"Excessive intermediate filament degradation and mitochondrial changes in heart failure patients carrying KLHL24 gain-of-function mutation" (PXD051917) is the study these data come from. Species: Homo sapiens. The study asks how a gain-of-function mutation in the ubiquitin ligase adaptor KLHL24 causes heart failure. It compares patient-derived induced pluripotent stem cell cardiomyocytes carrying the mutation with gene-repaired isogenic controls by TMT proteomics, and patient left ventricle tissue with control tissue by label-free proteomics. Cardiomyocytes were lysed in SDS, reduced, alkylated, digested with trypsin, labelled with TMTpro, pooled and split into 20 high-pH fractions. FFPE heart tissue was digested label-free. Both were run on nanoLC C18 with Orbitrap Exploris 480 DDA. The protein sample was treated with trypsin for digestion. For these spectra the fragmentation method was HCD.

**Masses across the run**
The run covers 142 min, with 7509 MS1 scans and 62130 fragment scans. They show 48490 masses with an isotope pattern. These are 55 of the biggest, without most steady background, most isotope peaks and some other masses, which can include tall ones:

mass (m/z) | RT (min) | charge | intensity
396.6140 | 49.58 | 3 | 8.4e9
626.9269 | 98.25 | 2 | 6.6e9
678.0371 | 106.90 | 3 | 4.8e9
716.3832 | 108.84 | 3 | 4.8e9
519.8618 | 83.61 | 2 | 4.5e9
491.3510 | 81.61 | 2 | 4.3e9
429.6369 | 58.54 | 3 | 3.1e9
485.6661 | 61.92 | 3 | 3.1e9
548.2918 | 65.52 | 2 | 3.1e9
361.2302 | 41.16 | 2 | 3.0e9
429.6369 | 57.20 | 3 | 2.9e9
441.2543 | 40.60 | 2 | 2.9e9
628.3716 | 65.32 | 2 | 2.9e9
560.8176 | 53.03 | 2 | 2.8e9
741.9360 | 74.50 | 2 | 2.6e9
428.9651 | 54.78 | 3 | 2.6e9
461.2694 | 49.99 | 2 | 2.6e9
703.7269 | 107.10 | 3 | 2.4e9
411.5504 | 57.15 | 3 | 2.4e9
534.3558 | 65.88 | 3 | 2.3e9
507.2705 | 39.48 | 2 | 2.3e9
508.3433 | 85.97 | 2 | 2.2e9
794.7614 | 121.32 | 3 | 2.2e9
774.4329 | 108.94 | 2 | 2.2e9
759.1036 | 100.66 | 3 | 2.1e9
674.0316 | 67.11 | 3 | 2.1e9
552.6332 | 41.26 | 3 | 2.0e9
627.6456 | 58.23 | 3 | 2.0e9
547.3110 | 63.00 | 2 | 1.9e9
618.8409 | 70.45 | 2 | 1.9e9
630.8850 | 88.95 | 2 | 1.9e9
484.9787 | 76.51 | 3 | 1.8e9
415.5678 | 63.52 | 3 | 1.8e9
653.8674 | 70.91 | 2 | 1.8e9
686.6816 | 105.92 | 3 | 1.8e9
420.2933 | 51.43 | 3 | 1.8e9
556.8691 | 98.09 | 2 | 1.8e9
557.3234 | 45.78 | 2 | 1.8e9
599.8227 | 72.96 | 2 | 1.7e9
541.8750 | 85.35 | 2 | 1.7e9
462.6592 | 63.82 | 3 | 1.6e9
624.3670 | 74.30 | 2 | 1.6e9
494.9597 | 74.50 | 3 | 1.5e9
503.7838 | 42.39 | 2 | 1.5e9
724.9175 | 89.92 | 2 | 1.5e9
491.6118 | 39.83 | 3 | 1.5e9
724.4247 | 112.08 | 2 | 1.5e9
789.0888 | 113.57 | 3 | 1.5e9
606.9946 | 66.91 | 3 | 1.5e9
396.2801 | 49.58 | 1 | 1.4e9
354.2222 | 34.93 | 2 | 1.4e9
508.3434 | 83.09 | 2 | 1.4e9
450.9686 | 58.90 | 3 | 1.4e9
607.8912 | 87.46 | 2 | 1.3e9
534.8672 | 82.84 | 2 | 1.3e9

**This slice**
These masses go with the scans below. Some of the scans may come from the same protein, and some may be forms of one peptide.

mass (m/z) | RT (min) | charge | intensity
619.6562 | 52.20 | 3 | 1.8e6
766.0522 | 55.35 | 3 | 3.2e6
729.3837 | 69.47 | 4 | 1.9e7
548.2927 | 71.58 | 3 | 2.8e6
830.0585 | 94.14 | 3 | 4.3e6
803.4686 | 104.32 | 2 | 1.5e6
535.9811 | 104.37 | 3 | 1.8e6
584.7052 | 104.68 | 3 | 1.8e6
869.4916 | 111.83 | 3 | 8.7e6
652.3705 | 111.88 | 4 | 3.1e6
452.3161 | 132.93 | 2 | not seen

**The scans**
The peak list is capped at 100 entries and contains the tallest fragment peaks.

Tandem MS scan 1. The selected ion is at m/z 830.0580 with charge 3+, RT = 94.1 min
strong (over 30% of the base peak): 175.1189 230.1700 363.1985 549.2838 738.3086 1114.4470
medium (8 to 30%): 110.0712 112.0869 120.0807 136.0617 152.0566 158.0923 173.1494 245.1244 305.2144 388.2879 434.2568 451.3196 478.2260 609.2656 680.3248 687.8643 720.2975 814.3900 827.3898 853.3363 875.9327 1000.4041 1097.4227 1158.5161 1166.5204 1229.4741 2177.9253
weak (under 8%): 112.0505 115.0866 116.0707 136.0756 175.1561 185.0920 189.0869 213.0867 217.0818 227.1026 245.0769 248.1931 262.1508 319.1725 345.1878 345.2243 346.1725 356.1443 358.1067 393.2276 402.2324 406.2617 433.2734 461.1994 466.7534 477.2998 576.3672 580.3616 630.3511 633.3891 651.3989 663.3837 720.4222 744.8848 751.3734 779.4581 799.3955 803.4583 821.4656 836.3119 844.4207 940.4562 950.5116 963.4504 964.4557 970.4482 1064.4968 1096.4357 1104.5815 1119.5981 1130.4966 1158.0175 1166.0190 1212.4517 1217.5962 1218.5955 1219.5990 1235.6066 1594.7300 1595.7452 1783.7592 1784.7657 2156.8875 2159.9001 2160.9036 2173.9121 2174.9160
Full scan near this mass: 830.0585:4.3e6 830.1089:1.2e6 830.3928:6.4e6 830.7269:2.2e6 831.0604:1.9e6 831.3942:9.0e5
Fragment matches: 363.1985 y3, 738.3086 y6, 1114.4470 y9, 175.1189 y1, 549.2838 b2, 609.2656 y5, 305.2144 tag ion, 120.0807 imm. F, 434.2568 b1, 680.3248 b3, 158.0923 y1-NH3, 1229.4741 y10, 853.3363 y7, 245.1244 y2-NH3, 1000.4041 y8, 112.0869 imm. R-NH3, 1097.4227 y9-NH3, 478.2260 y4, 687.8643 b6^2, 827.3898 b4, 720.2975 y6-H2O, 875.9327 b9^2, 262.1508 y2, 970.4482 y13^2, 744.8848 b7^2, 346.1725 y3-NH3, 345.1878 y3-H2O, 406.2617 a1, 940.4562 b10^2, 189.0869 internal TS, 217.0818 internal DT, 630.3511 b5^2, 461.1994 y4-NH3, 245.0769 internal DE, 799.3955 a4, 836.3119 y7-NH3, 1096.4357 y9-H2O, 1212.4517 y10-NH3
Candidate sequences:
* [TMTpro]-EDMFK[TMTpro]DNFDEMDTSR	99%

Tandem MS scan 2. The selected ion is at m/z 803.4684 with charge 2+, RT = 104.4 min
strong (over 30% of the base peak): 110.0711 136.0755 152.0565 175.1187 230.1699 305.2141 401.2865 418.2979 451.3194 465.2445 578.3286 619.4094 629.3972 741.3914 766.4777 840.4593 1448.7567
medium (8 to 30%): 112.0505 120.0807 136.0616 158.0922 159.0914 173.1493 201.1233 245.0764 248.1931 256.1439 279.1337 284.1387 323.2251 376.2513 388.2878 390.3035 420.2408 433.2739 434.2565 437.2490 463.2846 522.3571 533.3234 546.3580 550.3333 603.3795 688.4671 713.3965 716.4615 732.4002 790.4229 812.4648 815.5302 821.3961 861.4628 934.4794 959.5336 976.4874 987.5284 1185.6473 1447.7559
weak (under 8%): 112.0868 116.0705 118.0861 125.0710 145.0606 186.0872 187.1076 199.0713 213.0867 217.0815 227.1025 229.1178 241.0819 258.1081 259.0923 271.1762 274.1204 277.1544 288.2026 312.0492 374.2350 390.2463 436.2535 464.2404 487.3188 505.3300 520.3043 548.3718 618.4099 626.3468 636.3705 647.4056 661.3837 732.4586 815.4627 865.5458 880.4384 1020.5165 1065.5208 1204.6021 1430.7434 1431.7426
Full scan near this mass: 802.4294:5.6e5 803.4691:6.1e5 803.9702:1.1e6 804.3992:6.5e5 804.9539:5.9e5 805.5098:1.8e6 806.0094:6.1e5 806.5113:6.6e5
Fragment matches: 741.3914 b3, 619.4094 y3, 840.4593 b4, 465.2445 b1, 451.3194 y1, 305.2141 tag ion, 578.3286 b2, 766.4777 y4, 136.0755 imm. Y, 713.3965 a3, 987.5284 b5, 120.0807 imm. F, 550.3333 a2, 812.4648 a4, 437.2490 a1, 522.3571 y2, 433.2739 y5^2, 959.5336 a5, 865.5458 y5, 505.3300 y2-NH3
Candidate sequences:
* [TMTpro]-C[Carbamidomethyl]LYVFPAK[TMTpro]	99%

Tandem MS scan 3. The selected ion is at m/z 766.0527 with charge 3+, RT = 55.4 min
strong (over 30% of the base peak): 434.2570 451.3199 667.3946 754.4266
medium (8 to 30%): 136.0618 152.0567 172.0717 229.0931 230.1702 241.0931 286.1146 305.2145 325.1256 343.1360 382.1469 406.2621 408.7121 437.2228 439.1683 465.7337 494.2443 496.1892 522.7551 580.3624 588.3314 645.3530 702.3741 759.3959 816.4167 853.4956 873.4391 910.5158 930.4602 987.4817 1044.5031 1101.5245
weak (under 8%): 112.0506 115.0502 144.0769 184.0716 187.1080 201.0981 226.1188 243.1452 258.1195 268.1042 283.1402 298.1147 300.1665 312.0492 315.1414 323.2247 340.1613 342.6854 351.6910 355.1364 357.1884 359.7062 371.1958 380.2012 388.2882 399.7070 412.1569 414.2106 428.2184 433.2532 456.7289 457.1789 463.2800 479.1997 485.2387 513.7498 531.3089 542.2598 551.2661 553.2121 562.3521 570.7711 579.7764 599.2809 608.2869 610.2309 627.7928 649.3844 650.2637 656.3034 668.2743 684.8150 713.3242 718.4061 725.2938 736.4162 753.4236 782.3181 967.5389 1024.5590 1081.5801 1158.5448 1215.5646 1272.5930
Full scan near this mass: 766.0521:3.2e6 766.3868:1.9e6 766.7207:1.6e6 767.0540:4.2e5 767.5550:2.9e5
Fragment matches: 754.4266 y4, 434.2570 b1, 451.3199 y1, 667.3946 y3, 580.3624 y2, 816.4167 b7, 229.0931 internal GGGG, 759.3959 b6, 873.4391 b8, 930.4602 b9, 702.3741 b5, 987.4817 b10, 305.2145 tag ion, 172.0717 internal GGG, 853.4956 y5, 645.3530 b4, 1044.5031 b11, 406.2621 a1, 910.5158 y6, 588.3314 b3, 1101.5245 b12, 967.5389 y7, 1158.5448 b13, 736.4162 y4-H2O, 115.0502 internal GG, 1024.5590 y8, 562.3521 y2-H2O, 1081.5801 y9, 1215.5646 b14, 1272.5930 b15, 531.3089 b2, 187.1080 internal VS, 649.3844 y3-H2O
Candidate sequences:
* [TMTpro]-EPGGGGGGGGGGGGGGGGVSSEK[TMTpro]	99%

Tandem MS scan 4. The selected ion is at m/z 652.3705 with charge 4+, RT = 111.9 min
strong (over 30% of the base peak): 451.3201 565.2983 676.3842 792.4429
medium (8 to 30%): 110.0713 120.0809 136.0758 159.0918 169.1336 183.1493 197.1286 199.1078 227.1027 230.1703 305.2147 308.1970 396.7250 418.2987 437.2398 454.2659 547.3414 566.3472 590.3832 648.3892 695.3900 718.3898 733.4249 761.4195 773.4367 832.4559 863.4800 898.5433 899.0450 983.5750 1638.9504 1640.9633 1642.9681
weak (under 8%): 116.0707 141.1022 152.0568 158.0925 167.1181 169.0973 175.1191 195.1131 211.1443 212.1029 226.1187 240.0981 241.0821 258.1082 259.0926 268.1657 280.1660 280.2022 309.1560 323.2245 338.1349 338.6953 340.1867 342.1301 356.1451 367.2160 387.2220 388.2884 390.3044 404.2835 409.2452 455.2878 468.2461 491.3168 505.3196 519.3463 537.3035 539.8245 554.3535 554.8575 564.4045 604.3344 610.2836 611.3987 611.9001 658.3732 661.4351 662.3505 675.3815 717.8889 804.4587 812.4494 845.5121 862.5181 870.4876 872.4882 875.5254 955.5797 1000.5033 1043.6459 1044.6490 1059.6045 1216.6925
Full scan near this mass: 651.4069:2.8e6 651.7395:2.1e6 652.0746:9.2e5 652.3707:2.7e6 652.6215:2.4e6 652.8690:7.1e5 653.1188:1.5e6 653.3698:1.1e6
Fragment matches: 676.3842 b3, 451.3201 y1, 565.2983 internal PPLEQ, 792.4429 y4, 566.3472 y2, 396.7250 y4^2, 418.2987 b1, 983.5750 b6, 547.3414 b2, 695.3900 y3, 437.2398 internal EPPI, 305.2147 tag ion, 773.4367 b4, 863.4800 y5, 308.1970 internal PPI, 648.3892 a3, 955.5797 a6, 468.2461 internal PLEQ, 1059.6045 y7, 390.3044 a1, 812.4494 y12^2, 356.1451 internal EEP, 340.1867 internal PLE, 658.3732 b3-H2O, 268.1657 internal PVA, 342.1301 internal PED, 662.3505 internal PPLEQP, 519.3463 a2, 338.1349 internal EEP-H2O, 870.4876 b5
Candidate sequences:
* [TMTpro]-IEEPPIPPLEQPVAPEDK[TMTpro]	99%

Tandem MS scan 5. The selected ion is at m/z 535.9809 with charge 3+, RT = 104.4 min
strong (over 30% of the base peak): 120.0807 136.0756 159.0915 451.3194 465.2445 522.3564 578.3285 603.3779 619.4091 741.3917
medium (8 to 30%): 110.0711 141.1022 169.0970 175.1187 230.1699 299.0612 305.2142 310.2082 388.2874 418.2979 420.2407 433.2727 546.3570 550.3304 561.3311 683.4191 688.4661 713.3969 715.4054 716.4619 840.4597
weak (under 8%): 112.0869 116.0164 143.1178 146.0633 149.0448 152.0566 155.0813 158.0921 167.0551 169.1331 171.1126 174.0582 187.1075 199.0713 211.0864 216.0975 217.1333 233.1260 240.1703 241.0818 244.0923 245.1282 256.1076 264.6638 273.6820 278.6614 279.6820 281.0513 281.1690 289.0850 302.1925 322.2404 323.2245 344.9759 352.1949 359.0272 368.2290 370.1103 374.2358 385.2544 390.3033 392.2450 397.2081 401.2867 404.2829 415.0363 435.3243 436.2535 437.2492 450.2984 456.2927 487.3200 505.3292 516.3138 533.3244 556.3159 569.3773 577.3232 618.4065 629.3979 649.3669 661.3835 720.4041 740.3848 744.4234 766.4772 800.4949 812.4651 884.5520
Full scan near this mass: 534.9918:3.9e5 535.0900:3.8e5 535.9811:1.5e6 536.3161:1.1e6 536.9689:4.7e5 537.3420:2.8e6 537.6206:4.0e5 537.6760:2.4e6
Same neutral mass as scan 2, at another charge and at about the same time. Shared peaks include scan 2's b2, b3, b4, y1, y2, y3, y4 and y5^2.
Fragment matches: 120.0807 imm. F, 136.0756 imm. Y, 578.3285 b2, 741.3917 b3, 465.2445 b1, 619.4091 y3, 522.3564 y2, 451.3194 y1, 310.2082 y3^2, 305.2142 tag ion, 840.4597 b4, 713.3969 a3, 433.2727 y5^2, 141.1022 internal PA-CO, 550.3304 a2, 169.0970 internal PA, 812.4651 a4, 437.2492 a1, 766.4772 y4, 505.3292 y2-NH3, 217.1333 internal FP-CO, 245.1282 internal FP
Candidate sequences:
* [TMTpro]-C[Carbamidomethyl]LYVFPAK[TMTpro]	99%

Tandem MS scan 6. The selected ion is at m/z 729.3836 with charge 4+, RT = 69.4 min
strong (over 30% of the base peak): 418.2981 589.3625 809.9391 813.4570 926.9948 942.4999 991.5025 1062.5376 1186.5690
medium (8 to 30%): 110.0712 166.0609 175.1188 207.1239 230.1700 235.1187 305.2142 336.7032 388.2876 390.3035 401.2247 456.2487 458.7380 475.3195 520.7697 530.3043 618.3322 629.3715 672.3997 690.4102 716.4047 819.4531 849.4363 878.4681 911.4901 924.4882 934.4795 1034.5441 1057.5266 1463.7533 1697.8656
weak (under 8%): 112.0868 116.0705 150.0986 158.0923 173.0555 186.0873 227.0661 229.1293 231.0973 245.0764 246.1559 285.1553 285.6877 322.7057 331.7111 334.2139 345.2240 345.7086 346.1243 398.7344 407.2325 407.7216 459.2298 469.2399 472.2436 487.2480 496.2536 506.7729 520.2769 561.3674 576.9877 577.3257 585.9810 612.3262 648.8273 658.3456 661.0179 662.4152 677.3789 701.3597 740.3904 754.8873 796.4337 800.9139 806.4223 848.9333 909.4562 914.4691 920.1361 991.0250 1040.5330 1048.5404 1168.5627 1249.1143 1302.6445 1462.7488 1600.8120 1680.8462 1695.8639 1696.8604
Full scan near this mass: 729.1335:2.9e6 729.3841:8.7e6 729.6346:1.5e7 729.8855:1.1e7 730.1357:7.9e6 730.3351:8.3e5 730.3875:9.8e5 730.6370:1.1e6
Fragment matches: 813.4570 y8, 942.4999 y9, 589.3625 b3, 926.9948 y14^2, 418.2981 b1, 1062.5376 b8, 809.9391 y12^2, 1186.5690 y11, 991.5025 b7, 175.1188 y1, 235.1187 internal PH, 690.4102 b4, 934.4795 b6, 305.2142 tag ion, 1057.5266 y10, 530.3043 y5, 475.3195 b2, 618.3322 y14^3, 878.4681 y13^2, 207.1239 internal PH-CO, 110.0712 imm. H, 716.4047 y7, 1034.5441 a8, 629.3715 y6, 924.4882 y9-H2O, 390.3035 a1, 672.3997 b4-H2O, 819.4531 b5, 911.4901 internal PHK[TMTpro]ED, 585.9810 y13^3, 991.0250 y16^2, 1040.5330 internal PHK[TMTpro]EDE, 677.3789 internal K[TMTpro]ED, 246.1559 y2, 1168.5627 y11-H2O, 658.3456 b13^3, 346.1243 internal TED, 407.2325 y8^2, 345.2240 y3, 648.8273 b10^2, 806.4223 internal K[TMTpro]EDE, 229.1293 y2-NH3, 701.3597 b14^3, 158.0923 y1-NH3, 1048.5404 y17^2, 577.3257 b11^3 M+1, 662.4152 a4, 227.0661 internal ED-H2O, 561.3674 a3, 173.0555 internal DG, 469.2399 internal PSVGQ, 285.1553 internal VGQ, 245.0764 internal ED, 1249.1143 y21^2, 231.0973 internal TE, 796.4337 y8-NH3, 186.0873 internal GQ, 112.0868 imm. R-NH3, 576.9877 b11^3, 661.0179 y16^3
Candidate sequences:
* [TMTpro]-IGNTEDGAPHK[TMTpro]EDEPSVGQVAR	99%

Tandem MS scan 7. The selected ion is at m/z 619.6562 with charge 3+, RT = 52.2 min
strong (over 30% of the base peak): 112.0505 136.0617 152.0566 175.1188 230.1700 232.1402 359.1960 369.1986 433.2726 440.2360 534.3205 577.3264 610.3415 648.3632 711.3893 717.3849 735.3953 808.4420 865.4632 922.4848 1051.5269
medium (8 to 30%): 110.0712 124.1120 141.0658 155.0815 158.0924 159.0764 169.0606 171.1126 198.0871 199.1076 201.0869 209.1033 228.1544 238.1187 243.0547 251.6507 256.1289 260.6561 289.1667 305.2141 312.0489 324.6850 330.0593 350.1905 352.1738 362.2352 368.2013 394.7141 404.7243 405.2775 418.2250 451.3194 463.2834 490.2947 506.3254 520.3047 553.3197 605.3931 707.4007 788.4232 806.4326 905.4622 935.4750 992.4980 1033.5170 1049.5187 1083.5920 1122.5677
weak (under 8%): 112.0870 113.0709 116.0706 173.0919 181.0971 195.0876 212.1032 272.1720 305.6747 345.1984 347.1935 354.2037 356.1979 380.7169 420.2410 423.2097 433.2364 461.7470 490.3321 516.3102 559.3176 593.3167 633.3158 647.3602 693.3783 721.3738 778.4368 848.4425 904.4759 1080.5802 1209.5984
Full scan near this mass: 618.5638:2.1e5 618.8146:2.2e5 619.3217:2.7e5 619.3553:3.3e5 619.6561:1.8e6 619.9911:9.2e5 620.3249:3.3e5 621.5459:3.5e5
Fragment matches: 648.3632 b5, 577.3264 b4, 922.4848 y10, 717.3849 b6-H2O, 610.3415 y6, 735.3953 b6, 808.4420 y8, 711.3893 y7, 440.2360 y4, 175.1188 y1, 1051.5269 y11, 369.1986 y3, 865.4632 y9, 232.1402 y2, 806.4326 b7, 520.3047 b3, 110.0712 imm. H, 463.2834 b2, 404.7243 y8^2, 305.2141 tag ion, 171.1126 internal GL, 553.3197 y5, 935.4750 b8, 159.0764 internal TG, 141.0658 internal TG-H2O, 707.4007 a6, 1049.5187 b10, 201.0869 internal AE, 352.1738 y3-NH3, 1122.5677 y12, 788.4232 b7-H2O, 155.0815 internal GP, 199.1076 internal PT, 1033.5170 y11-H2O, 362.2352 b1, 256.1289 internal GPT, 992.4980 b9, 158.0924 y1-NH3, 209.1033 internal AH, 905.4622 y10-NH3, 238.1187 internal GPT-H2O, 423.2097 y4-NH3, 778.4368 a7, 112.0870 imm. R-NH3, 173.0919 internal AE-CO, 433.2364 y9^2, 356.1979 y7^2, 559.3176 b4-H2O, 848.4425 y9-NH3, 195.0876 internal HG, 212.1032 internal GGP, 181.0971 internal PT-H2O, 693.3783 y7-H2O, 461.7470 y10^2, 305.6747 y6^2, 904.4759 y10-H2O, 593.3167 y6-NH3, 1209.5984 y13, 347.1935 y7-H2O^2
Candidate sequences:
* [TMTpro]-GTGGASAEGGPTGLAHGR	99%

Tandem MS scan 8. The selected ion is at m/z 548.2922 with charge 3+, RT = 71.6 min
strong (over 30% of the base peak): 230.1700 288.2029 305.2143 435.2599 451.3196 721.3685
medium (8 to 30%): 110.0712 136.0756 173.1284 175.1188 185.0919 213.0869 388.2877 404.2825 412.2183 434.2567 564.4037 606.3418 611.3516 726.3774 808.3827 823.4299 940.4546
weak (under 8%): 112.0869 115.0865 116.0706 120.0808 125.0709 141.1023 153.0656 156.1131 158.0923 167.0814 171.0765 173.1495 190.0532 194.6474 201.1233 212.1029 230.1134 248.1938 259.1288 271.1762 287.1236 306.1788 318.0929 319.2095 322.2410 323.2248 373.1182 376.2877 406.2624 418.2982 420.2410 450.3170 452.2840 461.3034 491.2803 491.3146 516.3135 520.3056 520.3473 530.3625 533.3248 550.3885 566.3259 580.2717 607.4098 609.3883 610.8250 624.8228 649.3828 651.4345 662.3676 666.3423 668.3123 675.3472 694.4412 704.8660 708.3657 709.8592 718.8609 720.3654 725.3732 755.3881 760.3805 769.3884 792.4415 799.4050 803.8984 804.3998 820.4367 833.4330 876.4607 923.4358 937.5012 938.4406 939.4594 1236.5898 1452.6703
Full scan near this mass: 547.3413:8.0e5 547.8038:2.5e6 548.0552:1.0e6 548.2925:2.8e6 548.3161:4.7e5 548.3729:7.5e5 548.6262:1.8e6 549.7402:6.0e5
Fragment matches: 451.3196 y1, 721.3685 b4, 305.2143 tag ion, 726.3774 y3, 611.3516 y2, 404.2825 b1, 606.3418 b3, 823.4299 y4, 412.2183 y4^2, 820.4367 b5, 376.2877 a1, 792.4415 a5, 373.1182 internal PDC[Carbamidomethyl], 491.3146 b2, 306.1788 y2^2, 708.3657 y3-H2O, 318.0929 internal SDD
Candidate sequences:
* [TMTpro]-VSDDVPDC[Carbamidomethyl]K[TMTpro]	99%

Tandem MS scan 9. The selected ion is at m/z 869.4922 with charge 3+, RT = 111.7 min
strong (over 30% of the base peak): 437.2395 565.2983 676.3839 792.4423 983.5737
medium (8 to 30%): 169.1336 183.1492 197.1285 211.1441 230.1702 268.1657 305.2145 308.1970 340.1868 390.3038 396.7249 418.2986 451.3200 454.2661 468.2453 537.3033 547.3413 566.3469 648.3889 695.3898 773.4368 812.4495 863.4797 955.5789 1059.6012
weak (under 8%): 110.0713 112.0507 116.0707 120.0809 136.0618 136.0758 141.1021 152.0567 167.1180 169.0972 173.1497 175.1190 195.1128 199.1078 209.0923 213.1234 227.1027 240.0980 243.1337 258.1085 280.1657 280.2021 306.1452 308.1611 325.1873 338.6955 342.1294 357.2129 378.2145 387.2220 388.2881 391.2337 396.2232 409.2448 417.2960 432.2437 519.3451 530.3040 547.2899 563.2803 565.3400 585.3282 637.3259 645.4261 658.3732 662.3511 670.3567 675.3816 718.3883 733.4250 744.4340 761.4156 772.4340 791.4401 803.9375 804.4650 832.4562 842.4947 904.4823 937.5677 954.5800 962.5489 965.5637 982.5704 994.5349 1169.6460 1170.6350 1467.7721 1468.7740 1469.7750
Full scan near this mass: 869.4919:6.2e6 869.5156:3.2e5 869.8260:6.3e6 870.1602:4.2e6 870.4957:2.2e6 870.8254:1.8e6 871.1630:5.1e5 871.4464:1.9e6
The same neutral mass as scan 4, in a different charge state and at about the same time. The peaks in common include scan 4's y1, y2, y3, y4, y4^2, y5, y7 and y12^2.
Fragment matches: 676.3839 b3, 792.4423 y4, 983.5737 b6, 565.2983 internal PPLEQ, 437.2395 internal EPPI, 451.3200 y1, 773.4368 b4, 863.4797 y5, 547.3413 b2, 418.2986 b1, 955.5789 a6, 1059.6012 y7, 566.3469 y2, 308.1970 internal PPI, 197.1285 internal PV, 169.1336 internal PV-CO, 396.7249 y4^2, 648.3889 a3, 305.2145 tag ion, 268.1657 internal PVA, 812.4495 y12^2, 468.2453 internal PLEQ, 695.3898 y3, 211.1441 internal PI, 340.1868 internal PLE, 183.1492 internal PI-CO, 390.3038 a1, 195.1128 internal PP, 432.2437 y5^2, 227.1027 internal EP, 965.5637 b6-H2O, 962.5489 y6, 658.3732 b3-H2O, 1170.6350 y8-NH3, 199.1078 internal EP-CO, 585.3282 y8-H2O^2, 167.1180 internal PP-CO, 325.1873 internal QPV, 530.3040 y7^2, 258.1085 internal EQ, 803.9375 y12-NH3^2, 243.1337 internal LE, 141.1021 internal AP-CO, 342.1294 internal PED, 519.3451 a2, 169.0972 internal AP, 240.0980 internal EQ-H2O, 209.0923 internal EP-H2O, 662.3511 internal PPLEQP, 1169.6460 y8-H2O, 396.2232 internal QPVA
Candidate sequences:
* [TMTpro]-IEEPPIPPLEQPVAPEDK[TMTpro]	99%

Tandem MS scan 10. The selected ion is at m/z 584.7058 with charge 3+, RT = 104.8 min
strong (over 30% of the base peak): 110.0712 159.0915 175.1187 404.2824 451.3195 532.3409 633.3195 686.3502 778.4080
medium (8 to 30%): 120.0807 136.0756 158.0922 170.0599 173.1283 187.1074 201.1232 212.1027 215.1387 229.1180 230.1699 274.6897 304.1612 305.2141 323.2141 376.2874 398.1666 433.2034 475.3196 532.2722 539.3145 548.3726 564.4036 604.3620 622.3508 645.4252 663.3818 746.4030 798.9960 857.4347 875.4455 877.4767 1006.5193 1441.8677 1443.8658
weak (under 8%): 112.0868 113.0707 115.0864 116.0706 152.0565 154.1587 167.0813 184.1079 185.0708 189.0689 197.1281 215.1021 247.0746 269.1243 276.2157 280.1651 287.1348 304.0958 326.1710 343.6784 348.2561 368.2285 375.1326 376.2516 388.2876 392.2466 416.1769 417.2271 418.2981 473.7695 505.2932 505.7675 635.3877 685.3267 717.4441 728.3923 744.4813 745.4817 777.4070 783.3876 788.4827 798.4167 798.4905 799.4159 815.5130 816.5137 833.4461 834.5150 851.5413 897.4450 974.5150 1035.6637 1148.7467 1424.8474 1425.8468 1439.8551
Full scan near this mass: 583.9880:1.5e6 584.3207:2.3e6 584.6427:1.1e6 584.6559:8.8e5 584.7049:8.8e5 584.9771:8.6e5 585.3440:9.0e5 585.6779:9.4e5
Fragment matches: 175.1187 y1, 305.2141 tag ion, 120.0807 imm. F, 158.0922 y1-NH3, 604.3620 b3, 851.5413 y4, 505.2932 b2, 376.2516 b1, 717.4441 b4, 788.4827 b5, 1035.6637 y6, 834.5150 y4-NH3, 348.2561 a1, 1148.7467 y7, 112.0868 imm. R-NH3
Candidate sequences:
* [TMTpro]-AEVLALPFK[TMTpro]R	90%
Likely also present: [TMTpro]-VAGMDVELTVEER (3+), giving 304.1612 y2, 433.2034 y3, 475.3196 b2, 532.2722 y4, 532.3409 b3, 633.3195 y5, 663.3818 b4, 746.4030 y6, 778.4080 b5, 875.4455 y7, 877.4767 b6, 974.5150 y8, 1006.5193 b7

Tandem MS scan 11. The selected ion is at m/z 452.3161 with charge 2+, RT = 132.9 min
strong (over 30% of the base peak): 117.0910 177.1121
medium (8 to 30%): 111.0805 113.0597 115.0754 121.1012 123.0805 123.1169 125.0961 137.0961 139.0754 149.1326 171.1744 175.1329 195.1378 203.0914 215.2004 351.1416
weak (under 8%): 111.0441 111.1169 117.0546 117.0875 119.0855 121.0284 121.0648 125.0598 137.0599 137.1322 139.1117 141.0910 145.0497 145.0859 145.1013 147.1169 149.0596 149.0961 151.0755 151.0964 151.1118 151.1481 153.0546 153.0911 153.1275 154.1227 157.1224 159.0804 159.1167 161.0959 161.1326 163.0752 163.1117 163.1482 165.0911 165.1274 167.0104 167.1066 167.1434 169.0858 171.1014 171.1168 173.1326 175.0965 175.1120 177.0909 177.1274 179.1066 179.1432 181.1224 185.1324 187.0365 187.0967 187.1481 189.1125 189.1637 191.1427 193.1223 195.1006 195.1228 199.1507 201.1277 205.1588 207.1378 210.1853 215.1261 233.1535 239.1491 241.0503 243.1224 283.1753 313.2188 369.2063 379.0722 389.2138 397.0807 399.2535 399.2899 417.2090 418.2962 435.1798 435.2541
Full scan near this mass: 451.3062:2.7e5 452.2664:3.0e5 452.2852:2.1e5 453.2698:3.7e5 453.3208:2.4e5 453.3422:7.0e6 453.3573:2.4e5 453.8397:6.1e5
Fragment matches: none
Candidate sequences: unassigned

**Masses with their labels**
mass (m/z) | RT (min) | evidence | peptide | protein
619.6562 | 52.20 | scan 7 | [TMTpro]-GTGGASAEGGPTGLAHGR | ZNF503
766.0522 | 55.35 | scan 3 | [TMTpro]-EPGGGGGGGGGGGGGGGGVSSEK[TMTpro] | ZNF503
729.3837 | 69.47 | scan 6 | [TMTpro]-IGNTEDGAPHK[TMTpro]EDEPSVGQVAR | UBE2O
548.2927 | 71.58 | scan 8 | [TMTpro]-VSDDVPDC[Carbamidomethyl]K[TMTpro] | INTS9
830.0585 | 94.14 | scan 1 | [TMTpro]-EDMFK[TMTpro]DNFDEMDTSR | TUBG1
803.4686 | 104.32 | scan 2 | [TMTpro]-C[Carbamidomethyl]LYVFPAK[TMTpro] | UBE2O
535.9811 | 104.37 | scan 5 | [TMTpro]-C[Carbamidomethyl]LYVFPAK[TMTpro] | UBE2O
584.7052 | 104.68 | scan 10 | [TMTpro]-AEVLALPFK[TMTpro]R | INTS9
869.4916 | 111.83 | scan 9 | [TMTpro]-IEEPPIPPLEQPVAPEDK[TMTpro] | UBE2O
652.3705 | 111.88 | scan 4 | [TMTpro]-IEEPPIPPLEQPVAPEDK[TMTpro] | UBE2O
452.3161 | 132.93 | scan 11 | not assigned | -

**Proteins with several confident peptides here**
- Scans 2, 4, 5, 6 and 9: 3 peptides of (E3-independent) E2 ubiquitin-conjugating enzyme (UBE2O, Q9C0C9). These scans cover residues 353-360, 662-683 and 755-772 of its 1292 residues.
- Scans 3 and 7: 2 peptides of Zinc finger protein 503 (ZNF503, Q96F45). These scans cover residues 187-209 and 266-283 of its 646 residues.
- Scans 8 and 10: 2 peptides of Integrator complex subunit 9 (INTS9, Q9NV88). These scans cover residues 502-511 and 571-579 of its 658 residues.